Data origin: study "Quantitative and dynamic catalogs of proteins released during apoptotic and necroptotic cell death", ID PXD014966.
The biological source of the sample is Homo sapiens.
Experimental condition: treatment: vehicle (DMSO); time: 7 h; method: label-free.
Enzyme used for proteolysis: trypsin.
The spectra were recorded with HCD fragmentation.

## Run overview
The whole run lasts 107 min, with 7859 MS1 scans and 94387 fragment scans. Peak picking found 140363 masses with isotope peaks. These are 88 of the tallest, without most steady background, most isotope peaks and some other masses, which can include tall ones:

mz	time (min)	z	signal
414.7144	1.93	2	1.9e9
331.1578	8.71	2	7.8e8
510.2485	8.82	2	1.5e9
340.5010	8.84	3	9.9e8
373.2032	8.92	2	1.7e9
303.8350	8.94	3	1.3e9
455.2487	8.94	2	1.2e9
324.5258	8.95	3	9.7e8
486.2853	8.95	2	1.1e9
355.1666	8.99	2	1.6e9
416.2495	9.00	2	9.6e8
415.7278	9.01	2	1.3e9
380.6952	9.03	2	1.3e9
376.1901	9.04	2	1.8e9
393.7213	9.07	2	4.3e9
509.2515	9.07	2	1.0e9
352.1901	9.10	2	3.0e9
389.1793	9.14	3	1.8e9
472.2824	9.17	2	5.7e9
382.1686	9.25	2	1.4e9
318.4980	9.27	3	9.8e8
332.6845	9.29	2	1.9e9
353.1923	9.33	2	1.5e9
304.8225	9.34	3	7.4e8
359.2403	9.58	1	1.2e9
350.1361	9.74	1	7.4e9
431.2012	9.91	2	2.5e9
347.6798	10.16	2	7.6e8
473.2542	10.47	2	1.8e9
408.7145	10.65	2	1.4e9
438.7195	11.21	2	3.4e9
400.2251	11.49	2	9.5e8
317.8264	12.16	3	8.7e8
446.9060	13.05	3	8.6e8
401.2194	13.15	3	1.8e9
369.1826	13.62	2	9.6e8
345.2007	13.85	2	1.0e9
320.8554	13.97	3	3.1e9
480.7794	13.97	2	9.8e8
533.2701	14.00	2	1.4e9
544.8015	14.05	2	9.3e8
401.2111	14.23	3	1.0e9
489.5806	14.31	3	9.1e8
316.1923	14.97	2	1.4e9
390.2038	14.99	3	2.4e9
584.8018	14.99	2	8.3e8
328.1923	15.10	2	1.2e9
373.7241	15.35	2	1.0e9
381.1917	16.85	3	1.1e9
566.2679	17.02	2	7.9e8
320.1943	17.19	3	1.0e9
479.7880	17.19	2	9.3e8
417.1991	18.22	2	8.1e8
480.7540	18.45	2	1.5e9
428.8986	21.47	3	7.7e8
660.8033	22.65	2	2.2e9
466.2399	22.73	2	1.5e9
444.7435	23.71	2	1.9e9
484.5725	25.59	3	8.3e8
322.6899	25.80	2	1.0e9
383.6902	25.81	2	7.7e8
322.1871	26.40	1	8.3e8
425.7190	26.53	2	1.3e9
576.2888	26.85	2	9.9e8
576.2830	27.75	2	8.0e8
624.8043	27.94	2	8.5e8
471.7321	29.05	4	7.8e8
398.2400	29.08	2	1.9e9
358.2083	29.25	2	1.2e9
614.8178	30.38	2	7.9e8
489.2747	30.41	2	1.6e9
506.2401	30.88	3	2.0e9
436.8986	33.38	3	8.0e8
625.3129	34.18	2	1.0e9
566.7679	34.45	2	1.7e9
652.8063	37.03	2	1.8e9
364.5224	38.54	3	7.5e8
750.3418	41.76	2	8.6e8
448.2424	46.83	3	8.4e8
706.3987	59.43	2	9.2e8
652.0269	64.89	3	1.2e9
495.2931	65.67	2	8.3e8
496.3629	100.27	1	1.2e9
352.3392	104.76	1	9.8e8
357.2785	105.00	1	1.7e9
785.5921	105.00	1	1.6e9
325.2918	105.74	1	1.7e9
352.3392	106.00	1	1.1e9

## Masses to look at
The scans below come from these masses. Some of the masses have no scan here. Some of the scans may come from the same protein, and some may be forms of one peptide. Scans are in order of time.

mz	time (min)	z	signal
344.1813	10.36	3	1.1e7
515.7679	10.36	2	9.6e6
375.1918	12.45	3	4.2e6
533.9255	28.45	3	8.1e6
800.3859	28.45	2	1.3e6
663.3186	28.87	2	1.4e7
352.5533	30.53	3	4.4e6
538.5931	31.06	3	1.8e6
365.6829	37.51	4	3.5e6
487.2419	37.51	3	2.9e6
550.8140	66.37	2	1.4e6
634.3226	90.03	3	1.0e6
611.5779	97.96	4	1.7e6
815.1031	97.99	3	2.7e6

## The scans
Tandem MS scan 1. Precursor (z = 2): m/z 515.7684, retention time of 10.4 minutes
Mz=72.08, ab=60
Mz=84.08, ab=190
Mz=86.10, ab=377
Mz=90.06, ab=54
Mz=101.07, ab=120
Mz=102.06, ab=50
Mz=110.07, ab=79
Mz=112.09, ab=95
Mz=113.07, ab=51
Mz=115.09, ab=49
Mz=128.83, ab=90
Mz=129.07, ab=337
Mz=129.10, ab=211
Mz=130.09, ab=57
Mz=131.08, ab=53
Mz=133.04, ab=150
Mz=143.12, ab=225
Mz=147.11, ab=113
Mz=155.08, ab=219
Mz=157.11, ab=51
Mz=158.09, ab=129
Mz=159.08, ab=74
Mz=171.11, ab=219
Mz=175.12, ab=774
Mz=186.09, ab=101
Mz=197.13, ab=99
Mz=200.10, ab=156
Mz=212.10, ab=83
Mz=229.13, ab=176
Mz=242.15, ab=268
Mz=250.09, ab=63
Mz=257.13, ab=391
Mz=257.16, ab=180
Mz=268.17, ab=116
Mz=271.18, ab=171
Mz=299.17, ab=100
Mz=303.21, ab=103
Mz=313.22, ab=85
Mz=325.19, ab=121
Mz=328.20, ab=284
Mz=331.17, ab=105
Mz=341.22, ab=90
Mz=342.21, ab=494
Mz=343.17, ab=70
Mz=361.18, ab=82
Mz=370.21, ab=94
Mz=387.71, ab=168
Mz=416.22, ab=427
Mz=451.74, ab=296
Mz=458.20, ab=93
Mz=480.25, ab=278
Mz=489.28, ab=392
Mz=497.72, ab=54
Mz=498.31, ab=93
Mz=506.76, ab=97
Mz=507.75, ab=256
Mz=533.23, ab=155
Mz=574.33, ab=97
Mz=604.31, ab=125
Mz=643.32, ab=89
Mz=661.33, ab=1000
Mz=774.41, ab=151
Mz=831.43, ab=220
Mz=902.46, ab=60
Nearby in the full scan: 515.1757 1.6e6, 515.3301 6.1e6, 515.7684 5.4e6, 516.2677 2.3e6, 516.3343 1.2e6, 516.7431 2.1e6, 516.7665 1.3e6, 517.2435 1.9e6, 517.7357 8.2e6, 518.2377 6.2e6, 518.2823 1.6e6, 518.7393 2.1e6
Proposed sequence: AGAGLGDGERK [confident]
Peak identities:
Mz=72.08, ab=60, label=?
Mz=84.08, ab=190, label=immonium K-NH3
Mz=86.10, ab=377, label=immonium L/I
Mz=90.06, ab=54, label=?
Mz=101.07, ab=120, label=a2
Mz=102.06, ab=50, label=immonium E
Mz=110.07, ab=79, label=?
Mz=112.09, ab=95, label=immonium R-NH3
Mz=113.07, ab=51, label=?
Mz=115.09, ab=49, label=?
Mz=128.83, ab=90, label=?
Mz=129.07, ab=337, label=b2
Mz=129.10, ab=211, label=y1-H2O
Mz=130.09, ab=57, label=y1-NH3
Mz=131.08, ab=53, label=?
Mz=133.04, ab=150, label=?
Mz=143.12, ab=225, label=internal GL-CO
Mz=147.11, ab=113, label=y1
Mz=155.08, ab=219, label=?
Mz=157.11, ab=51, label=?
Mz=158.09, ab=129, label=?
Mz=159.08, ab=74, label=?
Mz=171.11, ab=219, label=internal GL
Mz=175.12, ab=774, label=?
Mz=186.09, ab=101, label=internal GAG
Mz=197.13, ab=99, label=?
Mz=200.10, ab=156, label=b3
Mz=212.10, ab=83, label=?
Mz=229.13, ab=176, label=a4
Mz=242.15, ab=268, label=internal AGL
Mz=250.09, ab=63, label=?
Mz=257.13, ab=391, label=b4
Mz=257.16, ab=180, label=?
Mz=268.17, ab=116, label=?
Mz=271.18, ab=171, label=?
Mz=299.17, ab=100, label=internal GAGL
Mz=303.21, ab=103, label=y2
Mz=313.22, ab=85, label=?
Mz=325.19, ab=121, label=?
Mz=328.20, ab=284, label=?
Mz=331.17, ab=105, label=y6^2
Mz=341.22, ab=90, label=?
Mz=342.21, ab=494, label=a5
Mz=343.17, ab=70, label=internal GER
Mz=361.18, ab=82, label=?
Mz=370.21, ab=94, label=b5
Mz=387.71, ab=168, label=y7^2
Mz=416.22, ab=427, label=y8^2
Mz=451.74, ab=296, label=y9^2
Mz=458.20, ab=93, label=internal DGER
Mz=480.25, ab=278, label=y10^2
Mz=489.28, ab=392, label=y4
Mz=497.72, ab=54, label=?
Mz=498.31, ab=93, label=?
Mz=506.76, ab=97, label=parent-H2O^2
Mz=507.75, ab=256, label=?
Mz=533.23, ab=155, label=?
Mz=574.33, ab=97, label=?
Mz=604.31, ab=125, label=y5
Mz=643.32, ab=89, label=y6-H2O
Mz=661.33, ab=1000, label=y6
Mz=774.41, ab=151, label=y7
Mz=831.43, ab=220, label=y8
Mz=902.46, ab=60, label=?

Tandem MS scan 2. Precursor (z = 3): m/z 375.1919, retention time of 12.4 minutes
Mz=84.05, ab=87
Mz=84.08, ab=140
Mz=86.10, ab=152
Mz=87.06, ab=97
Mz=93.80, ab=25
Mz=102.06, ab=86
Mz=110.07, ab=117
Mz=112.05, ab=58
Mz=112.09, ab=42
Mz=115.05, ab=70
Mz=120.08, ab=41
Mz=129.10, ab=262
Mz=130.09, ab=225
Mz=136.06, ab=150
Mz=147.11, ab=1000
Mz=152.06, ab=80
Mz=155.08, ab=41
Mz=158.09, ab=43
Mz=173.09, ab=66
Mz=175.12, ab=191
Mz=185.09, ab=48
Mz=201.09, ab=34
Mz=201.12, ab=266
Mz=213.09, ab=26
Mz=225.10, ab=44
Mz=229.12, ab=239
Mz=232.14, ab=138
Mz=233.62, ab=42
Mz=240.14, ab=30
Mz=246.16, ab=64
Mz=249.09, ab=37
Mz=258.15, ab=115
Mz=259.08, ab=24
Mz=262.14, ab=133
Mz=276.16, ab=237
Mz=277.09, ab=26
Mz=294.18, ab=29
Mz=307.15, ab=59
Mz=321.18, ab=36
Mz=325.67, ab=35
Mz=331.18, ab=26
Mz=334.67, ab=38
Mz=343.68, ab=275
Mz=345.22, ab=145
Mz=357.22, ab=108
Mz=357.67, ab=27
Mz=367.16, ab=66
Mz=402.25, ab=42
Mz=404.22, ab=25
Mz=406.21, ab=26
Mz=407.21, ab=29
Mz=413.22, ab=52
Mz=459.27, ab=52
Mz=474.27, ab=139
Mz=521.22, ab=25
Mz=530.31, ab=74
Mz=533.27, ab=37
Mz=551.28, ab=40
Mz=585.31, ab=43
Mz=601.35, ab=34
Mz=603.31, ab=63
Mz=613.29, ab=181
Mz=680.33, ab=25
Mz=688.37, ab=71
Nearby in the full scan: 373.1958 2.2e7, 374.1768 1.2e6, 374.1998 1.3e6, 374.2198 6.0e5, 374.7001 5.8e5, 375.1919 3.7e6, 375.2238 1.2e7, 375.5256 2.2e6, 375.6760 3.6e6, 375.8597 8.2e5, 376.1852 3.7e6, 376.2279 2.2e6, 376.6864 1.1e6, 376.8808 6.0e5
Proposed sequence: GGPSHSAGANLR [confident]
Peak identities:
Mz=84.05, ab=87, label=?
Mz=84.08, ab=140, label=?
Mz=86.10, ab=152, label=immonium L/I
Mz=87.06, ab=97, label=a2
Mz=93.80, ab=25, label=?
Mz=102.06, ab=86, label=?
Mz=110.07, ab=117, label=immonium H
Mz=112.05, ab=58, label=?
Mz=112.09, ab=42, label=immonium R-NH3
Mz=115.05, ab=70, label=b2
Mz=120.08, ab=41, label=?
Mz=129.10, ab=262, label=?
Mz=130.09, ab=225, label=?
Mz=136.06, ab=150, label=?
Mz=147.11, ab=1000, label=?
Mz=152.06, ab=80, label=?
Mz=155.08, ab=41, label=?
Mz=158.09, ab=43, label=y1-NH3
Mz=173.09, ab=66, label=?
Mz=175.12, ab=191, label=y1
Mz=185.09, ab=48, label=?
Mz=201.09, ab=34, label=?
Mz=201.12, ab=266, label=?
Mz=213.09, ab=26, label=?
Mz=225.10, ab=44, label=?
Mz=229.12, ab=239, label=?
Mz=232.14, ab=138, label=?
Mz=233.62, ab=42, label=?
Mz=240.14, ab=30, label=?
Mz=246.16, ab=64, label=?
Mz=249.09, ab=37, label=?
Mz=258.15, ab=115, label=?
Mz=259.08, ab=24, label=?
Mz=262.14, ab=133, label=?
Mz=276.16, ab=237, label=?
Mz=277.09, ab=26, label=?
Mz=294.18, ab=29, label=?
Mz=307.15, ab=59, label=?
Mz=321.18, ab=36, label=?
Mz=325.67, ab=35, label=?
Mz=331.18, ab=26, label=?
Mz=334.67, ab=38, label=?
Mz=343.68, ab=275, label=?
Mz=345.22, ab=145, label=?
Mz=357.22, ab=108, label=?
Mz=357.67, ab=27, label=?
Mz=367.16, ab=66, label=?
Mz=402.25, ab=42, label=y3
Mz=404.22, ab=25, label=y8-H2O^2
Mz=406.21, ab=26, label=?
Mz=407.21, ab=29, label=?
Mz=413.22, ab=52, label=y8^2
Mz=459.27, ab=52, label=?
Mz=474.27, ab=139, label=?
Mz=521.22, ab=25, label=?
Mz=530.31, ab=74, label=y5
Mz=533.27, ab=37, label=?
Mz=551.28, ab=40, label=?
Mz=585.31, ab=43, label=?
Mz=601.35, ab=34, label=y6
Mz=603.31, ab=63, label=?
Mz=613.29, ab=181, label=?
Mz=680.33, ab=25, label=?
Mz=688.37, ab=71, label=y7

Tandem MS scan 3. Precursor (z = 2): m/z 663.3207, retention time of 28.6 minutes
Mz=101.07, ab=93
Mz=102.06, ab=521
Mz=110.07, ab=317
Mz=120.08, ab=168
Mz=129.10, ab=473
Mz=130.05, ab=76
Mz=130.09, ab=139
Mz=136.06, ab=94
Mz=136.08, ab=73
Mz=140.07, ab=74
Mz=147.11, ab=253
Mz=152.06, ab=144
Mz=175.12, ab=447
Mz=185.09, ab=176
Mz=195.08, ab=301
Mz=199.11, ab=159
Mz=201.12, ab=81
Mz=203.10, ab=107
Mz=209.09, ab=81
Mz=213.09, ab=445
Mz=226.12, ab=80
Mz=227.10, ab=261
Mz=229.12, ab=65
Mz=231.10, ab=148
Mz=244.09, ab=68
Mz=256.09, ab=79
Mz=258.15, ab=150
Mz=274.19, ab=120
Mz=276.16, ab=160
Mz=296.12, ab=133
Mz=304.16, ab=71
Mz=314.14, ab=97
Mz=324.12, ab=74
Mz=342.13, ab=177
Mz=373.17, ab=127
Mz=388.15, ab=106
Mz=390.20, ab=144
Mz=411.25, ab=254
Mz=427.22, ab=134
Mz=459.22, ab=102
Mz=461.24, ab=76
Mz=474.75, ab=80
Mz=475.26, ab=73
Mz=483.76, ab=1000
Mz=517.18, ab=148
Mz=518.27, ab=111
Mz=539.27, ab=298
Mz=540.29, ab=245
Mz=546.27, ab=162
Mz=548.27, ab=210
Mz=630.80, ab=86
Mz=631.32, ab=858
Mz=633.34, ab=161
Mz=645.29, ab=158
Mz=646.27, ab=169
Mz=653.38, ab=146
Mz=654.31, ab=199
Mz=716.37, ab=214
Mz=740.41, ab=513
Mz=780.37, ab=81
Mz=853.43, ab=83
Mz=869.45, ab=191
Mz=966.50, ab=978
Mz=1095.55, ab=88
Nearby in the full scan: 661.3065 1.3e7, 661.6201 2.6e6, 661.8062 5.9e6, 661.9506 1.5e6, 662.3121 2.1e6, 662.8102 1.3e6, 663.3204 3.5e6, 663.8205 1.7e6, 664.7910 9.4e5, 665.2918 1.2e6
Proposed sequence: ETEPESLEHVR [confident]
Peak identities:
Mz=101.07, ab=93, label=?
Mz=102.06, ab=521, label=a1
Mz=110.07, ab=317, label=immonium H
Mz=120.08, ab=168, label=?
Mz=129.10, ab=473, label=?
Mz=130.05, ab=76, label=?
Mz=130.09, ab=139, label=?
Mz=136.06, ab=94, label=?
Mz=136.08, ab=73, label=?
Mz=140.07, ab=74, label=?
Mz=147.11, ab=253, label=?
Mz=152.06, ab=144, label=?
Mz=175.12, ab=447, label=y1
Mz=185.09, ab=176, label=?
Mz=195.08, ab=301, label=?
Mz=199.11, ab=159, label=internal EP-CO
Mz=201.12, ab=81, label=internal SL
Mz=203.10, ab=107, label=a2
Mz=209.09, ab=81, label=internal EP-H2O
Mz=213.09, ab=445, label=b2-H2O
Mz=226.12, ab=80, label=?
Mz=227.10, ab=261, label=internal EP
Mz=229.12, ab=65, label=?
Mz=231.10, ab=148, label=b2
Mz=244.09, ab=68, label=?
Mz=256.09, ab=79, label=?
Mz=258.15, ab=150, label=?
Mz=274.19, ab=120, label=y2
Mz=276.16, ab=160, label=?
Mz=296.12, ab=133, label=internal PES-H2O
Mz=304.16, ab=71, label=?
Mz=314.14, ab=97, label=internal PES
Mz=324.12, ab=74, label=?
Mz=342.13, ab=177, label=b3-H2O
Mz=373.17, ab=127, label=?
Mz=388.15, ab=106, label=?
Mz=390.20, ab=144, label=?
Mz=411.25, ab=254, label=y3
Mz=427.22, ab=134, label=internal PESL
Mz=459.22, ab=102, label=?
Mz=461.24, ab=76, label=?
Mz=474.75, ab=80, label=y8-H2O^2
Mz=475.26, ab=73, label=?
Mz=483.76, ab=1000, label=y8^2
Mz=517.18, ab=148, label=?
Mz=518.27, ab=111, label=?
Mz=539.27, ab=298, label=y9-H2O^2
Mz=540.29, ab=245, label=y4
Mz=546.27, ab=162, label=?
Mz=548.27, ab=210, label=?
Mz=630.80, ab=86, label=?
Mz=631.32, ab=858, label=?
Mz=633.34, ab=161, label=?
Mz=645.29, ab=158, label=?
Mz=646.27, ab=169, label=?
Mz=653.38, ab=146, label=y5
Mz=654.31, ab=199, label=parent-H2O^2
Mz=716.37, ab=214, label=?
Mz=740.41, ab=513, label=y6
Mz=780.37, ab=81, label=?
Mz=853.43, ab=83, label=?
Mz=869.45, ab=191, label=y7
Mz=966.50, ab=978, label=y8
Mz=1095.55, ab=88, label=y9

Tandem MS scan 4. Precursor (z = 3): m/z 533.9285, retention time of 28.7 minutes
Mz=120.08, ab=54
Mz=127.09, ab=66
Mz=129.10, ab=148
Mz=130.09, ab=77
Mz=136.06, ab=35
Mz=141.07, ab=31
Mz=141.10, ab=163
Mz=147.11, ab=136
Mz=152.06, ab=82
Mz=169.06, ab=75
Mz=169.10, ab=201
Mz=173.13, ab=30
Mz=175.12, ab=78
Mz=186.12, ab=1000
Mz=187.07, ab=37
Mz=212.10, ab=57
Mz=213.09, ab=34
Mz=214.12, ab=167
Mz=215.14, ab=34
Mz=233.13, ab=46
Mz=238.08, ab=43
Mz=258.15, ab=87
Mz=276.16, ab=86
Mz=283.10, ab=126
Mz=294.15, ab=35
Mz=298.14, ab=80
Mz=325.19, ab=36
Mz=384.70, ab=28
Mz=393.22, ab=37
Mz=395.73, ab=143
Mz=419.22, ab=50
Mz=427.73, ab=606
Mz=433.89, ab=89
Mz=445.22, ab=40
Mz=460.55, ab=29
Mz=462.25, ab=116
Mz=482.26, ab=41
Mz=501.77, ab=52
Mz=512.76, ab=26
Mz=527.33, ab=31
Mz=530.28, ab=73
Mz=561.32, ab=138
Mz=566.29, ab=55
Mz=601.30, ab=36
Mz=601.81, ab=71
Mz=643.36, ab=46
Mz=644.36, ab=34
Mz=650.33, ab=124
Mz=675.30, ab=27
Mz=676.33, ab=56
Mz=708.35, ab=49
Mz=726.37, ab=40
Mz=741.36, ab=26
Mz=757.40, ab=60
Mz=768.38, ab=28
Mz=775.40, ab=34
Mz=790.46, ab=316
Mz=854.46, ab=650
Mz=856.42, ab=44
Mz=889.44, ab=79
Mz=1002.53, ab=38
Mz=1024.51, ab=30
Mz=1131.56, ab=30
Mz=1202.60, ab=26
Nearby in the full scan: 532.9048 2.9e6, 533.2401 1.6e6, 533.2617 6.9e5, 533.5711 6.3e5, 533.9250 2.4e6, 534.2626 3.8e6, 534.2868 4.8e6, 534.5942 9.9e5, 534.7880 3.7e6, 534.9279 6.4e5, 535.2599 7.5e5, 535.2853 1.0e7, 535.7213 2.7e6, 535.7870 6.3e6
Proposed sequence: EGNPAEINVERDEK [fairly confident]
Peak identities:
Mz=120.08, ab=54, label=?
Mz=127.09, ab=66, label=?
Mz=129.10, ab=148, label=y1-H2O
Mz=130.09, ab=77, label=y1-NH3
Mz=136.06, ab=35, label=?
Mz=141.07, ab=31, label=?
Mz=141.10, ab=163, label=?
Mz=147.11, ab=136, label=y1
Mz=152.06, ab=82, label=?
Mz=169.06, ab=75, label=b2-H2O
Mz=169.10, ab=201, label=?
Mz=173.13, ab=30, label=?
Mz=175.12, ab=78, label=?
Mz=186.12, ab=1000, label=?
Mz=187.07, ab=37, label=b2
Mz=212.10, ab=57, label=?
Mz=213.09, ab=34, label=?
Mz=214.12, ab=167, label=?
Mz=215.14, ab=34, label=?
Mz=233.13, ab=46, label=?
Mz=238.08, ab=43, label=?
Mz=258.15, ab=87, label=y2-H2O
Mz=276.16, ab=86, label=y2
Mz=283.10, ab=126, label=b3-H2O
Mz=294.15, ab=35, label=?
Mz=298.14, ab=80, label=?
Mz=325.19, ab=36, label=?
Mz=384.70, ab=28, label=?
Mz=393.22, ab=37, label=?
Mz=395.73, ab=143, label=?
Mz=419.22, ab=50, label=?
Mz=427.73, ab=606, label=?
Mz=433.89, ab=89, label=y11^3
Mz=445.22, ab=40, label=y7^2
Mz=460.55, ab=29, label=?
Mz=462.25, ab=116, label=?
Mz=482.26, ab=41, label=?
Mz=501.77, ab=52, label=y8^2
Mz=512.76, ab=26, label=?
Mz=527.33, ab=31, label=?
Mz=530.28, ab=73, label=?
Mz=561.32, ab=138, label=?
Mz=566.29, ab=55, label=y9^2
Mz=601.30, ab=36, label=?
Mz=601.81, ab=71, label=y10^2
Mz=643.36, ab=46, label=?
Mz=644.36, ab=34, label=?
Mz=650.33, ab=124, label=y11^2
Mz=675.30, ab=27, label=?
Mz=676.33, ab=56, label=y5
Mz=708.35, ab=49, label=?
Mz=726.37, ab=40, label=?
Mz=741.36, ab=26, label=?
Mz=757.40, ab=60, label=?
Mz=768.38, ab=28, label=?
Mz=775.40, ab=34, label=y6
Mz=790.46, ab=316, label=?
Mz=854.46, ab=650, label=?
Mz=856.42, ab=44, label=?
Mz=889.44, ab=79, label=y7
Mz=1002.53, ab=38, label=y8
Mz=1024.51, ab=30, label=?
Mz=1131.56, ab=30, label=y9
Mz=1202.60, ab=26, label=y10
Probably mixed in: NVPNLHVM[+15.9949]K/2 at m/z 534.29, with b2 214.12, y2 294.15, y4 530.28, y5 643.36, y6 757.40, y7 854.46

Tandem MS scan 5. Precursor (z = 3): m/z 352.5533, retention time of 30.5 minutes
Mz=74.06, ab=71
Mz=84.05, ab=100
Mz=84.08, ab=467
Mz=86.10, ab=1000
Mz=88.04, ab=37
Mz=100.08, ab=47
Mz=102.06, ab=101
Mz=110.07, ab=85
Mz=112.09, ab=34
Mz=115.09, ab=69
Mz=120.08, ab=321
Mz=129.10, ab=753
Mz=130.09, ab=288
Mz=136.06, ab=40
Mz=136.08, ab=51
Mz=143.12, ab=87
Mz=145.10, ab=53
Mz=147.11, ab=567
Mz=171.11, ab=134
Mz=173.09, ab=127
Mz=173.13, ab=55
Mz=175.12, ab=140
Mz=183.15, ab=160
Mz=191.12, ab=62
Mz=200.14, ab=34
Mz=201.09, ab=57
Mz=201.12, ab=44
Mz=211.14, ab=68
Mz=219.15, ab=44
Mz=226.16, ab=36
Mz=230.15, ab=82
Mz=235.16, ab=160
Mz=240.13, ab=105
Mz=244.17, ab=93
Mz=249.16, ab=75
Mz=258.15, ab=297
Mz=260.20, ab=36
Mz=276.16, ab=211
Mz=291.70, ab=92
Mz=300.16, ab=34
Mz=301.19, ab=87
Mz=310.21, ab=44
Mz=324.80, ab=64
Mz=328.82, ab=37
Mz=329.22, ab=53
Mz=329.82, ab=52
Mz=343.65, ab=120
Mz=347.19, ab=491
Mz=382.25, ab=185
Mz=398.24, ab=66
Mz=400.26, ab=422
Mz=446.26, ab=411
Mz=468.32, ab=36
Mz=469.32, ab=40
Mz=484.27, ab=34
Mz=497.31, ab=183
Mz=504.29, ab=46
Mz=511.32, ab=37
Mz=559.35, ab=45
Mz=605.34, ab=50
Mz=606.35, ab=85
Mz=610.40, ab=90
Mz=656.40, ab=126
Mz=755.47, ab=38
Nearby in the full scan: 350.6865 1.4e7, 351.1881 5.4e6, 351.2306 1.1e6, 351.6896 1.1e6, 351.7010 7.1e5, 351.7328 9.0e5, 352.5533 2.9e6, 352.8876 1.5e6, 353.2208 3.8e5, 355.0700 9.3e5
Proposed sequence: ATKVPLVAEK [confident]
Peak identities:
Mz=74.06, ab=71, label=y1^2
Mz=84.05, ab=100, label=immonium E-H2O
Mz=84.08, ab=467, label=immonium K-NH3
Mz=86.10, ab=1000, label=immonium L/I
Mz=88.04, ab=37, label=?
Mz=100.08, ab=47, label=?
Mz=102.06, ab=101, label=immonium E
Mz=110.07, ab=85, label=?
Mz=112.09, ab=34, label=?
Mz=115.09, ab=69, label=?
Mz=120.08, ab=321, label=?
Mz=129.10, ab=753, label=y1-H2O
Mz=130.09, ab=288, label=y1-NH3
Mz=136.06, ab=40, label=?
Mz=136.08, ab=51, label=?
Mz=143.12, ab=87, label=internal VA-CO
Mz=145.10, ab=53, label=a2
Mz=147.11, ab=567, label=y1
Mz=171.11, ab=134, label=internal VA
Mz=173.09, ab=127, label=b2
Mz=173.13, ab=55, label=?
Mz=175.12, ab=140, label=?
Mz=183.15, ab=160, label=internal PL-CO
Mz=191.12, ab=62, label=?
Mz=200.14, ab=34, label=?
Mz=201.09, ab=57, label=internal AE
Mz=201.12, ab=44, label=?
Mz=211.14, ab=68, label=internal PL
Mz=219.15, ab=44, label=?
Mz=226.16, ab=36, label=?
Mz=230.15, ab=82, label=internal TK
Mz=235.16, ab=160, label=?
Mz=240.13, ab=105, label=?
Mz=244.17, ab=93, label=?
Mz=249.16, ab=75, label=b5^2
Mz=258.15, ab=297, label=y2-H2O
Mz=260.20, ab=36, label=?
Mz=276.16, ab=211, label=y2
Mz=291.70, ab=92, label=?
Mz=300.16, ab=34, label=internal VAE
Mz=301.19, ab=87, label=b3
Mz=310.21, ab=44, label=internal VPL
Mz=324.80, ab=64, label=?
Mz=328.82, ab=37, label=?
Mz=329.22, ab=53, label=internal TKV
Mz=329.82, ab=52, label=?
Mz=343.65, ab=120, label=?
Mz=347.19, ab=491, label=y3
Mz=382.25, ab=185, label=b4-H2O
Mz=398.24, ab=66, label=?
Mz=400.26, ab=422, label=b4
Mz=446.26, ab=411, label=y4
Mz=468.32, ab=36, label=?
Mz=469.32, ab=40, label=?
Mz=484.27, ab=34, label=?
Mz=497.31, ab=183, label=b5
Mz=504.29, ab=46, label=?
Mz=511.32, ab=37, label=?
Mz=559.35, ab=45, label=y5
Mz=605.34, ab=50, label=?
Mz=606.35, ab=85, label=?
Mz=610.40, ab=90, label=b6
Mz=656.40, ab=126, label=y6
Mz=755.47, ab=38, label=y7

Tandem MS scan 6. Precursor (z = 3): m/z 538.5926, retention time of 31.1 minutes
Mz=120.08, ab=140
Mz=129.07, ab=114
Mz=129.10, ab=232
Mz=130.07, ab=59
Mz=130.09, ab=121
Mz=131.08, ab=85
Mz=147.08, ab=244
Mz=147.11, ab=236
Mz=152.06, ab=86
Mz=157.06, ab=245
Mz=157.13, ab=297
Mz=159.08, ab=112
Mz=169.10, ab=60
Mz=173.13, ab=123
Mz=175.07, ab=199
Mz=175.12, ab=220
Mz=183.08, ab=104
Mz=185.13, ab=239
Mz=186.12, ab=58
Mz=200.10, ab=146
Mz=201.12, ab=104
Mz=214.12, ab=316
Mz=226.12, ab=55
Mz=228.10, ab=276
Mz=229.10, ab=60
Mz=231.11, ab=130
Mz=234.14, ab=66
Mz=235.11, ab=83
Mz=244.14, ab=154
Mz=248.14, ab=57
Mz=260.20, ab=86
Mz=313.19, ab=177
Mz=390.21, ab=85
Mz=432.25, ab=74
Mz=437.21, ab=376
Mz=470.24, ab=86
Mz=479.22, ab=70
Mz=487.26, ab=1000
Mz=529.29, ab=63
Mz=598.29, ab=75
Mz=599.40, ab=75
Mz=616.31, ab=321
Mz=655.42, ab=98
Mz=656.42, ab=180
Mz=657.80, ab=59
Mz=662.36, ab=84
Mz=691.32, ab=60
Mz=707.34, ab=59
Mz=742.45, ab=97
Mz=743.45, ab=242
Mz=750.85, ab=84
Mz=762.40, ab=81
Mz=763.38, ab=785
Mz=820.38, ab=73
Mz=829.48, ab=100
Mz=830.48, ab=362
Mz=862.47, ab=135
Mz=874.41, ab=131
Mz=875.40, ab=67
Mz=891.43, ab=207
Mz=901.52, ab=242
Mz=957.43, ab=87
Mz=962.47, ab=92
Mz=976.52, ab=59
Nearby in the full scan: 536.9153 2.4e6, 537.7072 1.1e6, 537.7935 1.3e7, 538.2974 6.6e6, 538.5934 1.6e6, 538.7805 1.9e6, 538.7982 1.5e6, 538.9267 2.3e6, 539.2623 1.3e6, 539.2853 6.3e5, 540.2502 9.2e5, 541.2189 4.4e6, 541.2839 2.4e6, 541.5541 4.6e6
Proposed sequence: ISVEEVHDDGTPTSK [fairly confident]
Peak identities:
Mz=120.08, ab=140, label=?
Mz=129.07, ab=114, label=?
Mz=129.10, ab=232, label=y1-H2O
Mz=130.07, ab=59, label=?
Mz=130.09, ab=121, label=y1-NH3
Mz=131.08, ab=85, label=?
Mz=147.08, ab=244, label=?
Mz=147.11, ab=236, label=y1
Mz=152.06, ab=86, label=?
Mz=157.06, ab=245, label=?
Mz=157.13, ab=297, label=?
Mz=159.08, ab=112, label=?
Mz=169.10, ab=60, label=?
Mz=173.13, ab=123, label=a2
Mz=175.07, ab=199, label=?
Mz=175.12, ab=220, label=?
Mz=183.08, ab=104, label=?
Mz=185.13, ab=239, label=?
Mz=186.12, ab=58, label=?
Mz=200.10, ab=146, label=?
Mz=201.12, ab=104, label=b2
Mz=214.12, ab=316, label=?
Mz=226.12, ab=55, label=?
Mz=228.10, ab=276, label=?
Mz=229.10, ab=60, label=?
Mz=231.11, ab=130, label=?
Mz=234.14, ab=66, label=y2
Mz=235.11, ab=83, label=?
Mz=244.14, ab=154, label=?
Mz=248.14, ab=57, label=?
Mz=260.20, ab=86, label=?
Mz=313.19, ab=177, label=?
Mz=390.21, ab=85, label=?
Mz=432.25, ab=74, label=y4
Mz=437.21, ab=376, label=?
Mz=470.24, ab=86, label=?
Mz=479.22, ab=70, label=y9^2
Mz=487.26, ab=1000, label=?
Mz=529.29, ab=63, label=?
Mz=598.29, ab=75, label=?
Mz=599.40, ab=75, label=?
Mz=616.31, ab=321, label=?
Mz=655.42, ab=98, label=?
Mz=656.42, ab=180, label=?
Mz=657.80, ab=59, label=y12^2
Mz=662.36, ab=84, label=?
Mz=691.32, ab=60, label=?
Mz=707.34, ab=59, label=y13^2
Mz=742.45, ab=97, label=?
Mz=743.45, ab=242, label=?
Mz=750.85, ab=84, label=y14^2
Mz=762.40, ab=81, label=?
Mz=763.38, ab=785, label=?
Mz=820.38, ab=73, label=y8
Mz=829.48, ab=100, label=?
Mz=830.48, ab=362, label=?
Mz=862.47, ab=135, label=?
Mz=874.41, ab=131, label=?
Mz=875.40, ab=67, label=?
Mz=891.43, ab=207, label=b8-H2O
Mz=901.52, ab=242, label=?
Mz=957.43, ab=87, label=y9
Mz=962.47, ab=92, label=?
Mz=976.52, ab=59, label=?

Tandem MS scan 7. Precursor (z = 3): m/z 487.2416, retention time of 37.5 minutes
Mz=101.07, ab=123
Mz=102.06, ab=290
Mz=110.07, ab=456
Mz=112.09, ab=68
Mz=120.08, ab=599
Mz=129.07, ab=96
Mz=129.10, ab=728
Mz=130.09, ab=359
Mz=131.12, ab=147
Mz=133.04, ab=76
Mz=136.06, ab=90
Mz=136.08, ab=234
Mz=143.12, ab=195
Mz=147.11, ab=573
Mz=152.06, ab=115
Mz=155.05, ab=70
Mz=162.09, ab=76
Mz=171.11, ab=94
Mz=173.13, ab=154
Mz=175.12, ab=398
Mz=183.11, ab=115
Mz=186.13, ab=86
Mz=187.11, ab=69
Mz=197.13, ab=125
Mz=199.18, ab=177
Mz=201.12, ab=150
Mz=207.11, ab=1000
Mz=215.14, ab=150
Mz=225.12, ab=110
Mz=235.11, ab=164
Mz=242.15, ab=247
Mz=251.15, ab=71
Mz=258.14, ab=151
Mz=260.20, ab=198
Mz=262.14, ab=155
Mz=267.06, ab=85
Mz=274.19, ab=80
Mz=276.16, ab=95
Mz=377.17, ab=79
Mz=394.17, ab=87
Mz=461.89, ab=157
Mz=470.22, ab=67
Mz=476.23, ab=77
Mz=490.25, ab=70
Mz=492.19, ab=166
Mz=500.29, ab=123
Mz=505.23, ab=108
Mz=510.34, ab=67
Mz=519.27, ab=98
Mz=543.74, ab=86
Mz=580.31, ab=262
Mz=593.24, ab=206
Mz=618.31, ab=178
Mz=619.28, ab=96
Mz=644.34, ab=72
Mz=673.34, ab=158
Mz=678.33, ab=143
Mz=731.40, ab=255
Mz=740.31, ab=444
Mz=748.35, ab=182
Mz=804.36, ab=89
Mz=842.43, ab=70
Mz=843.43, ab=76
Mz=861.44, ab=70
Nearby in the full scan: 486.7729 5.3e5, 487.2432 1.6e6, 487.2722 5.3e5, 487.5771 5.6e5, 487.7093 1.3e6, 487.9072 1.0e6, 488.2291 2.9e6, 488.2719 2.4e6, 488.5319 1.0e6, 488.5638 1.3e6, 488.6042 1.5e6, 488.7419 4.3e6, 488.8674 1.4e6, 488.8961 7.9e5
Proposed sequence: NGEC[+57.0215]FRADHLLK [confident]
Peak identities:
Mz=101.07, ab=123, label=?
Mz=102.06, ab=290, label=immonium E
Mz=110.07, ab=456, label=immonium H
Mz=112.09, ab=68, label=immonium R-NH3
Mz=120.08, ab=599, label=immonium F
Mz=129.07, ab=96, label=?
Mz=129.10, ab=728, label=y1-H2O
Mz=130.09, ab=359, label=y1-NH3
Mz=131.12, ab=147, label=?
Mz=133.04, ab=76, label=immonium C(cam)
Mz=136.06, ab=90, label=?
Mz=136.08, ab=234, label=?
Mz=143.12, ab=195, label=?
Mz=147.11, ab=573, label=y1
Mz=152.06, ab=115, label=?
Mz=155.05, ab=70, label=b2-NH3
Mz=162.09, ab=76, label=?
Mz=171.11, ab=94, label=?
Mz=173.13, ab=154, label=?
Mz=175.12, ab=398, label=?
Mz=183.11, ab=115, label=?
Mz=186.13, ab=86, label=?
Mz=187.11, ab=69, label=?
Mz=197.13, ab=125, label=?
Mz=199.18, ab=177, label=?
Mz=201.12, ab=150, label=?
Mz=207.11, ab=1000, label=?
Mz=215.14, ab=150, label=?
Mz=225.12, ab=110, label=?
Mz=235.11, ab=164, label=?
Mz=242.15, ab=247, label=?
Mz=251.15, ab=71, label=?
Mz=258.14, ab=151, label=?
Mz=260.20, ab=198, label=y2
Mz=262.14, ab=155, label=?
Mz=267.06, ab=85, label=?
Mz=274.19, ab=80, label=?
Mz=276.16, ab=95, label=?
Mz=377.17, ab=79, label=?
Mz=394.17, ab=87, label=?
Mz=461.89, ab=157, label=?
Mz=470.22, ab=67, label=?
Mz=476.23, ab=77, label=?
Mz=490.25, ab=70, label=?
Mz=492.19, ab=166, label=?
Mz=500.29, ab=123, label=y8^2
Mz=505.23, ab=108, label=?
Mz=510.34, ab=67, label=y4
Mz=519.27, ab=98, label=?
Mz=543.74, ab=86, label=?
Mz=580.31, ab=262, label=y9^2
Mz=593.24, ab=206, label=?
Mz=618.31, ab=178, label=?
Mz=619.28, ab=96, label=?
Mz=644.34, ab=72, label=?
Mz=673.34, ab=158, label=y11^2
Mz=678.33, ab=143, label=?
Mz=731.40, ab=255, label=?
Mz=740.31, ab=444, label=?
Mz=748.35, ab=182, label=?
Mz=804.36, ab=89, label=?
Mz=842.43, ab=70, label=?
Mz=843.43, ab=76, label=?
Mz=861.44, ab=70, label=?
Probably mixed in: SFFTDDDK/2 at m/z 487.71, with b2 235.11, y2 262.14, y3 377.17, y4 492.19, y5 593.24, y6 740.31

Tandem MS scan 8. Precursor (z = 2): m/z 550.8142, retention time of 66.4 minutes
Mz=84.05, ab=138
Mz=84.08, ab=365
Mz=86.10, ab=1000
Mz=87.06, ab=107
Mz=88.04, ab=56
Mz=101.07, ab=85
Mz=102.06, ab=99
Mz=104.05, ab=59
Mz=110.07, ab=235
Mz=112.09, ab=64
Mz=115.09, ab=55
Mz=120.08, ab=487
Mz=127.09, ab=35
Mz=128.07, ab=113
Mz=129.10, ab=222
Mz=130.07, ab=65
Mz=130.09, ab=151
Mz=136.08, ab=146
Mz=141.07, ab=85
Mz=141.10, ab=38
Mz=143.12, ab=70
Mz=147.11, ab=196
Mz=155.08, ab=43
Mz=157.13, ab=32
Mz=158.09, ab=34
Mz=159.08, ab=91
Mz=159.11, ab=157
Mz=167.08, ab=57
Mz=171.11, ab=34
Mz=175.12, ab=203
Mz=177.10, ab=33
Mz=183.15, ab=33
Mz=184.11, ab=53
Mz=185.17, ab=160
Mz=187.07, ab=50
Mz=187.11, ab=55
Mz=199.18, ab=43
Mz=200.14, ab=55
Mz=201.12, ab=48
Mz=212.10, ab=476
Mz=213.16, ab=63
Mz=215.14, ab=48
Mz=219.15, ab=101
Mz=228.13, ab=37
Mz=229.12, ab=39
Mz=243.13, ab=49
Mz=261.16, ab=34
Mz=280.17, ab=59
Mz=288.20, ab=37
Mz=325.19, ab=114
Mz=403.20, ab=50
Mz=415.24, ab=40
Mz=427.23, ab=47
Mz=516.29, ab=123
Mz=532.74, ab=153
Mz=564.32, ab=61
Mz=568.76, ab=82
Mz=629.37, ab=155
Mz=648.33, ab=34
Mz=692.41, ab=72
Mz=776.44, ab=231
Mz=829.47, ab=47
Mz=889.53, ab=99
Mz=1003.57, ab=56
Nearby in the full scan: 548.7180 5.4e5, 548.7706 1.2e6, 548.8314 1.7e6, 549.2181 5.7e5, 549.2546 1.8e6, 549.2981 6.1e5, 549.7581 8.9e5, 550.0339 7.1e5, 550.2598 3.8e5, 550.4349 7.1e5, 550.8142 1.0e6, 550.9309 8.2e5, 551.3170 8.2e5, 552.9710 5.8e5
Proposed sequence: PNIFILNNR [confident]
Peak identities:
Mz=84.05, ab=138, label=?
Mz=84.08, ab=365, label=?
Mz=86.10, ab=1000, label=immonium L/I
Mz=87.06, ab=107, label=immonium N
Mz=88.04, ab=56, label=?
Mz=101.07, ab=85, label=?
Mz=102.06, ab=99, label=?
Mz=104.05, ab=59, label=?
Mz=110.07, ab=235, label=?
Mz=112.09, ab=64, label=immonium R-NH3
Mz=115.09, ab=55, label=?
Mz=120.08, ab=487, label=immonium F
Mz=127.09, ab=35, label=?
Mz=128.07, ab=113, label=?
Mz=129.10, ab=222, label=?
Mz=130.07, ab=65, label=?
Mz=130.09, ab=151, label=?
Mz=136.08, ab=146, label=?
Mz=141.07, ab=85, label=?
Mz=141.10, ab=38, label=?
Mz=143.12, ab=70, label=?
Mz=147.11, ab=196, label=?
Mz=155.08, ab=43, label=?
Mz=157.13, ab=32, label=?
Mz=158.09, ab=34, label=y1-NH3
Mz=159.08, ab=91, label=?
Mz=159.11, ab=157, label=?
Mz=167.08, ab=57, label=?
Mz=171.11, ab=34, label=?
Mz=175.12, ab=203, label=y1
Mz=177.10, ab=33, label=?
Mz=183.15, ab=33, label=?
Mz=184.11, ab=53, label=a2
Mz=185.17, ab=160, label=?
Mz=187.07, ab=50, label=?
Mz=187.11, ab=55, label=?
Mz=199.18, ab=43, label=?
Mz=200.14, ab=55, label=internal NI-CO
Mz=201.12, ab=48, label=?
Mz=212.10, ab=476, label=b2
Mz=213.16, ab=63, label=?
Mz=215.14, ab=48, label=?
Mz=219.15, ab=101, label=?
Mz=228.13, ab=37, label=internal NI
Mz=229.12, ab=39, label=?
Mz=243.13, ab=49, label=?
Mz=261.16, ab=34, label=internal IF
Mz=280.17, ab=59, label=?
Mz=288.20, ab=37, label=?
Mz=325.19, ab=114, label=b3
Mz=403.20, ab=50, label=y3
Mz=415.24, ab=40, label=?
Mz=427.23, ab=47, label=?
Mz=516.29, ab=123, label=y4
Mz=532.74, ab=153, label=?
Mz=564.32, ab=61, label=?
Mz=568.76, ab=82, label=?
Mz=629.37, ab=155, label=y5
Mz=648.33, ab=34, label=?
Mz=692.41, ab=72, label=?
Mz=776.44, ab=231, label=y6
Mz=829.47, ab=47, label=?
Mz=889.53, ab=99, label=y7
Mz=1003.57, ab=56, label=y8

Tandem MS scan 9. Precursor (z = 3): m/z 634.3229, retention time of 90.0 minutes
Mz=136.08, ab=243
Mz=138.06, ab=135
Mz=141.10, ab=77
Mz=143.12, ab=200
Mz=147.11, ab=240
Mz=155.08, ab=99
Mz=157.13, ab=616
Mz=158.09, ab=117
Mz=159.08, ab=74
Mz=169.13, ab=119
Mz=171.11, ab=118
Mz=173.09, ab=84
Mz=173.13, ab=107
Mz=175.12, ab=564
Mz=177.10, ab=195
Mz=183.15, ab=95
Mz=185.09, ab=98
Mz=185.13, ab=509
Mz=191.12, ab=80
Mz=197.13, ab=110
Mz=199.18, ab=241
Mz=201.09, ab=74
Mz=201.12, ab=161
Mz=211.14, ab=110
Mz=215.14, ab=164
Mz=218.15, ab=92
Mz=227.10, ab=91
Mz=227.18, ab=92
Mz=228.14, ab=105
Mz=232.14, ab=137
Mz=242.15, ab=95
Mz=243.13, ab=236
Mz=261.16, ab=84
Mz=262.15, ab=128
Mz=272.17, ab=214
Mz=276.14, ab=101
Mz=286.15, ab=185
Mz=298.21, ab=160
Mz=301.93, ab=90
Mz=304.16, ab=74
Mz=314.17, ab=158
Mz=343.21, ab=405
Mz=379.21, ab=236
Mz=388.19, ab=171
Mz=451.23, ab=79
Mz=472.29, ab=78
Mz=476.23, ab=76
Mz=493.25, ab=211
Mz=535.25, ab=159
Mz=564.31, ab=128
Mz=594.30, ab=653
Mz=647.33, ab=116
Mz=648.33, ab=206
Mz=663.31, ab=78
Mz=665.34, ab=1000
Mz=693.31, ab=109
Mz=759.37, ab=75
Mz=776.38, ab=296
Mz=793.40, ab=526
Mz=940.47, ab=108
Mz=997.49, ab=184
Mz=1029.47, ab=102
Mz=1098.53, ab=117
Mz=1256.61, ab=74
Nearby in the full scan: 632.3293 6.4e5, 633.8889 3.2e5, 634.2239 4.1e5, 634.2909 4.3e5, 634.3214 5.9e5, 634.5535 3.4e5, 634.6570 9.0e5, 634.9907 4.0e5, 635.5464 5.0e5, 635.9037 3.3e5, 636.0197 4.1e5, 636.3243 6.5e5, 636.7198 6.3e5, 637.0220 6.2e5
Proposed sequence: ALLEAFGTTGFQATNFGR [confident]
Peak identities:
Mz=136.08, ab=243, label=?
Mz=138.06, ab=135, label=?
Mz=141.10, ab=77, label=?
Mz=143.12, ab=200, label=?
Mz=147.11, ab=240, label=?
Mz=155.08, ab=99, label=internal AT-H2O
Mz=157.13, ab=616, label=a2
Mz=158.09, ab=117, label=y1-NH3
Mz=159.08, ab=74, label=internal GT
Mz=169.13, ab=119, label=?
Mz=171.11, ab=118, label=?
Mz=173.09, ab=84, label=internal AT
Mz=173.13, ab=107, label=?
Mz=175.12, ab=564, label=y1
Mz=177.10, ab=195, label=?
Mz=183.15, ab=95, label=?
Mz=185.09, ab=98, label=?
Mz=185.13, ab=509, label=b2
Mz=191.12, ab=80, label=?
Mz=197.13, ab=110, label=?
Mz=199.18, ab=241, label=internal LL-CO
Mz=201.09, ab=74, label=internal EA
Mz=201.12, ab=161, label=?
Mz=211.14, ab=110, label=?
Mz=215.14, ab=164, label=internal LE-CO
Mz=218.15, ab=92, label=?
Mz=227.10, ab=91, label=?
Mz=227.18, ab=92, label=internal LL
Mz=228.14, ab=105, label=?
Mz=232.14, ab=137, label=y2
Mz=242.15, ab=95, label=?
Mz=243.13, ab=236, label=internal LE
Mz=261.16, ab=84, label=?
Mz=262.15, ab=128, label=?
Mz=272.17, ab=214, label=?
Mz=276.14, ab=101, label=internal FQ
Mz=286.15, ab=185, label=?
Mz=298.21, ab=160, label=b3
Mz=301.93, ab=90, label=?
Mz=304.16, ab=74, label=?
Mz=314.17, ab=158, label=internal LEA
Mz=343.21, ab=405, label=?
Mz=379.21, ab=236, label=y3
Mz=388.19, ab=171, label=y7-H2O^2
Mz=451.23, ab=79, label=?
Mz=472.29, ab=78, label=?
Mz=476.23, ab=76, label=y4-NH3
Mz=493.25, ab=211, label=y4
Mz=535.25, ab=159, label=?
Mz=564.31, ab=128, label=?
Mz=594.30, ab=653, label=y5
Mz=647.33, ab=116, label=y6-H2O
Mz=648.33, ab=206, label=?
Mz=663.31, ab=78, label=?
Mz=665.34, ab=1000, label=y6
Mz=693.31, ab=109, label=?
Mz=759.37, ab=75, label=?
Mz=776.38, ab=296, label=?
Mz=793.40, ab=526, label=y7
Mz=940.47, ab=108, label=y8
Mz=997.49, ab=184, label=y9
Mz=1029.47, ab=102, label=?
Mz=1098.53, ab=117, label=y10
Mz=1256.61, ab=74, label=y12

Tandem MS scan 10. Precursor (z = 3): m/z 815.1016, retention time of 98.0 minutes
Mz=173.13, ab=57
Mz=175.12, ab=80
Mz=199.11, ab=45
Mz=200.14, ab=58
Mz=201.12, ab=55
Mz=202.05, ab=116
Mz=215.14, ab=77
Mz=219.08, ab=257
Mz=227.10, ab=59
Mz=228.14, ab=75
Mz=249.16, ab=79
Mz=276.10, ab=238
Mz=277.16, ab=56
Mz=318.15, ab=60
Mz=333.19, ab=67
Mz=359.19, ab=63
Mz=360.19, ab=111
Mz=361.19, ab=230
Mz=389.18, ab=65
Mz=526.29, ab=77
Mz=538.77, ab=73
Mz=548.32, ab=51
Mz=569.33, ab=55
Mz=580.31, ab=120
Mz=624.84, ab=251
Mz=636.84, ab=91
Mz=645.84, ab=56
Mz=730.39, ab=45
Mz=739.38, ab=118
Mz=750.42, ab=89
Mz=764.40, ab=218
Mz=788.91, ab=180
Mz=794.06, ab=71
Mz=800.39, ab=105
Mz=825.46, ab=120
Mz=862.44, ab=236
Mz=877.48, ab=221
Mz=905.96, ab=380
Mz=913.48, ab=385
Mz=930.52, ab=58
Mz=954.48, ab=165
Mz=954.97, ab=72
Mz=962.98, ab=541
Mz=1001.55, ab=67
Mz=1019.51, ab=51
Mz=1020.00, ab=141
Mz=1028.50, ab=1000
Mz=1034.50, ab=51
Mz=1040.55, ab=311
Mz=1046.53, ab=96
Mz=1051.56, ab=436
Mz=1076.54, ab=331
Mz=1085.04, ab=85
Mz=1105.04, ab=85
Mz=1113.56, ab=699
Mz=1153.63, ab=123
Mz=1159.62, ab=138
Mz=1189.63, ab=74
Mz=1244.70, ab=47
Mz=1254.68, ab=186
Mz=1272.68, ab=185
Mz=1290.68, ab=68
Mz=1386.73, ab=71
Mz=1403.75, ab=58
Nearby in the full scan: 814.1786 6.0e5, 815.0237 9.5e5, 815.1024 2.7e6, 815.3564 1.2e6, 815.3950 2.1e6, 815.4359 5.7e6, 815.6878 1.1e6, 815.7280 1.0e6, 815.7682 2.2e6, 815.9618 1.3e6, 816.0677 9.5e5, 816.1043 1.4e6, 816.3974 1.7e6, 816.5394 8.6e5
Proposed sequence: NEADRTLIYITLYISEC[+57.0215]LKK [confident]
Peak identities:
Mz=173.13, ab=57, label=?
Mz=175.12, ab=80, label=?
Mz=199.11, ab=45, label=?
Mz=200.14, ab=58, label=?
Mz=201.12, ab=55, label=?
Mz=202.05, ab=116, label=?
Mz=215.14, ab=77, label=?
Mz=219.08, ab=257, label=?
Mz=227.10, ab=59, label=?
Mz=228.14, ab=75, label=?
Mz=249.16, ab=79, label=?
Mz=276.10, ab=238, label=?
Mz=277.16, ab=56, label=?
Mz=318.15, ab=60, label=?
Mz=333.19, ab=67, label=?
Mz=359.19, ab=63, label=?
Mz=360.19, ab=111, label=?
Mz=361.19, ab=230, label=?
Mz=389.18, ab=65, label=?
Mz=526.29, ab=77, label=?
Mz=538.77, ab=73, label=b9^2
Mz=548.32, ab=51, label=y4
Mz=569.33, ab=55, label=?
Mz=580.31, ab=120, label=?
Mz=624.84, ab=251, label=?
Mz=636.84, ab=91, label=b11-H2O^2
Mz=645.84, ab=56, label=b11^2
Mz=730.39, ab=45, label=?
Mz=739.38, ab=118, label=?
Mz=750.42, ab=89, label=?
Mz=764.40, ab=218, label=y6
Mz=788.91, ab=180, label=?
Mz=794.06, ab=71, label=?
Mz=800.39, ab=105, label=b7
Mz=825.46, ab=120, label=?
Mz=862.44, ab=236, label=?
Mz=877.48, ab=221, label=y7
Mz=905.96, ab=380, label=?
Mz=913.48, ab=385, label=b8
Mz=930.52, ab=58, label=?
Mz=954.48, ab=165, label=?
Mz=954.97, ab=72, label=?
Mz=962.98, ab=541, label=?
Mz=1001.55, ab=67, label=?
Mz=1019.51, ab=51, label=b17-H2O^2
Mz=1020.00, ab=141, label=b17-NH3^2
Mz=1028.50, ab=1000, label=b17^2
Mz=1034.50, ab=51, label=?
Mz=1040.55, ab=311, label=y8
Mz=1046.53, ab=96, label=?
Mz=1051.56, ab=436, label=?
Mz=1076.54, ab=331, label=b9
Mz=1085.04, ab=85, label=?
Mz=1105.04, ab=85, label=?
Mz=1113.56, ab=699, label=?
Mz=1153.63, ab=123, label=y9
Mz=1159.62, ab=138, label=?
Mz=1189.63, ab=74, label=b10
Mz=1244.70, ab=47, label=?
Mz=1254.68, ab=186, label=y10
Mz=1272.68, ab=185, label=?
Mz=1290.68, ab=68, label=b11
Mz=1386.73, ab=71, label=b12-NH3
Mz=1403.75, ab=58, label=b12

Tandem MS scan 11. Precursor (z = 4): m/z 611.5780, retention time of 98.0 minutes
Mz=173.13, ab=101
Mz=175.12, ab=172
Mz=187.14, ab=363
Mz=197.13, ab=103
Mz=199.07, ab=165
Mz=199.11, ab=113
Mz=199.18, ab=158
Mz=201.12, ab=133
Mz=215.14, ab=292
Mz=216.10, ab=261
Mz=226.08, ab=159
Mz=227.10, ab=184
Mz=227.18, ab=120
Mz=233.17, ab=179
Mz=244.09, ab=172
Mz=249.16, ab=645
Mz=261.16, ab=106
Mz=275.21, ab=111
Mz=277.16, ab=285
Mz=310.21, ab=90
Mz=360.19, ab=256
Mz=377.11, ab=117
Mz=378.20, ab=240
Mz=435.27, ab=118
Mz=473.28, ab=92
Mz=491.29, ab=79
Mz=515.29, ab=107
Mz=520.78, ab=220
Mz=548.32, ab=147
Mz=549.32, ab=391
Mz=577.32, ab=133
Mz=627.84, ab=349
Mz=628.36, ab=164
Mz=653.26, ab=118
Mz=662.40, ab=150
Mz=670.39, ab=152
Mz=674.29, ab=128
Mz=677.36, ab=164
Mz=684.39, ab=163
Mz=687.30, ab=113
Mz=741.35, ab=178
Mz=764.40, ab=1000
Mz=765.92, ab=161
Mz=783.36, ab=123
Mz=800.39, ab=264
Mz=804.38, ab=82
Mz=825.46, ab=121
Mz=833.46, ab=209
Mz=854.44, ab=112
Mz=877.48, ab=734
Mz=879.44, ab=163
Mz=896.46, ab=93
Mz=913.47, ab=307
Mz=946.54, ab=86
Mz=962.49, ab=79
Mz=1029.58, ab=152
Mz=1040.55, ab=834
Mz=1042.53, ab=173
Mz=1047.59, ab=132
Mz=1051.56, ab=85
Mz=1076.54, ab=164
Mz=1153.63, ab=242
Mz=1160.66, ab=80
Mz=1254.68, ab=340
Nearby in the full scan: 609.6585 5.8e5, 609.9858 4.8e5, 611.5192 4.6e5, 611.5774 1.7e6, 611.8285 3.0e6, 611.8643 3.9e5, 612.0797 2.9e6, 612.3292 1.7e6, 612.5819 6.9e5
The same neutral mass as scan 10, in a different charge state and at about the same time. The peaks in common include that scan's b8, b9, y4, y6, y7, y8, y9 and y10.
Proposed sequence: NEADRTLIYITLYISEC[+57.0215]LKK [confident]
Peak identities:
Mz=173.13, ab=101, label=internal IS-CO
Mz=175.12, ab=172, label=?
Mz=187.14, ab=363, label=internal TL-CO
Mz=197.13, ab=103, label=internal TL-H2O
Mz=199.07, ab=165, label=?
Mz=199.11, ab=113, label=?
Mz=199.18, ab=158, label=internal LI-CO
Mz=201.12, ab=133, label=internal IS
Mz=215.14, ab=292, label=internal TL
Mz=216.10, ab=261, label=a2
Mz=226.08, ab=159, label=b2-H2O
Mz=227.10, ab=184, label=?
Mz=227.18, ab=120, label=internal LI
Mz=233.17, ab=179, label=?
Mz=244.09, ab=172, label=b2
Mz=249.16, ab=645, label=internal IY-CO
Mz=261.16, ab=106, label=?
Mz=275.21, ab=111, label=y2
Mz=277.16, ab=285, label=internal IY
Mz=310.21, ab=90, label=?
Mz=360.19, ab=256, label=internal YIT-H2O
Mz=377.11, ab=117, label=internal SEC[+57.0215]
Mz=378.20, ab=240, label=internal YIT
Mz=435.27, ab=118, label=?
Mz=473.28, ab=92, label=?
Mz=491.29, ab=79, label=internal TLIY
Mz=515.29, ab=107, label=?
Mz=520.78, ab=220, label=y8^2
Mz=548.32, ab=147, label=y4
Mz=549.32, ab=391, label=?
Mz=577.32, ab=133, label=y9^2
Mz=627.84, ab=349, label=y10^2
Mz=628.36, ab=164, label=?
Mz=653.26, ab=118, label=?
Mz=662.40, ab=150, label=?
Mz=670.39, ab=152, label=?
Mz=674.29, ab=128, label=?
Mz=677.36, ab=164, label=y5
Mz=684.39, ab=163, label=y11^2
Mz=687.30, ab=113, label=b6
Mz=741.35, ab=178, label=?
Mz=764.40, ab=1000, label=y6
Mz=765.92, ab=161, label=y12^2
Mz=783.36, ab=123, label=b7-NH3
Mz=800.39, ab=264, label=b7
Mz=804.38, ab=82, label=?
Mz=825.46, ab=121, label=?
Mz=833.46, ab=209, label=?
Mz=854.44, ab=112, label=?
Mz=877.48, ab=734, label=y7
Mz=879.44, ab=163, label=?
Mz=896.46, ab=93, label=b8-NH3
Mz=913.47, ab=307, label=b8
Mz=946.54, ab=86, label=?
Mz=962.49, ab=79, label=?
Mz=1029.58, ab=152, label=?
Mz=1040.55, ab=834, label=y8
Mz=1042.53, ab=173, label=?
Mz=1047.59, ab=132, label=?
Mz=1051.56, ab=85, label=?
Mz=1076.54, ab=164, label=b9
Mz=1153.63, ab=242, label=y9
Mz=1160.66, ab=80, label=?
Mz=1254.68, ab=340, label=y10

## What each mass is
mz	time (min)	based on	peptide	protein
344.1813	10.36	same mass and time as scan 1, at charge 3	AGAGLGDGERK	SRRT
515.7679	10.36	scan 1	AGAGLGDGERK	SRRT
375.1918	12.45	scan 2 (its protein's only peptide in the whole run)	GGPSHSAGANLR	ANKZF1 (rests on one peptide)
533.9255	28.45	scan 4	EGNPAEINVERDEK	SRRT
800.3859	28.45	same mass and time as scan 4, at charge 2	EGNPAEINVERDEK	SRRT
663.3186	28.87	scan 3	ETEPESLEHVR	APOBR
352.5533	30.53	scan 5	ATKVPLVAEK	GARS1
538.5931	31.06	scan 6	ISVEEVHDDGTPTSK	PSMD7
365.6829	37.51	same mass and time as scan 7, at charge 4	NGEC[+57.0215]FRADHLLK	GARS1
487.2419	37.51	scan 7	NGEC[+57.0215]FRADHLLK	GARS1
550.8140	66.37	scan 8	PNIFILNNR	MFN2 (or a close relative)
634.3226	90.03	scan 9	ALLEAFGTTGFQATNFGR	DHPS
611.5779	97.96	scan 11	NEADRTLIYITLYISEC[+57.0215]LKK	ARPC3
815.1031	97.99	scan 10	NEADRTLIYITLYISEC[+57.0215]LKK	ARPC3

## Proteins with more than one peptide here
- Scans 1 and 4: 2 peptides of Serrate RNA effector molecule homolog (SRRT, Q9BXP5). These scans cover residues 291-301 and 591-604 of its 876 residues.
- Scans 5 and 7: 2 peptides of Glycine--tRNA ligase (GARS1, P41250). These scans cover residues 208-219 and 475-484 of its 739 residues.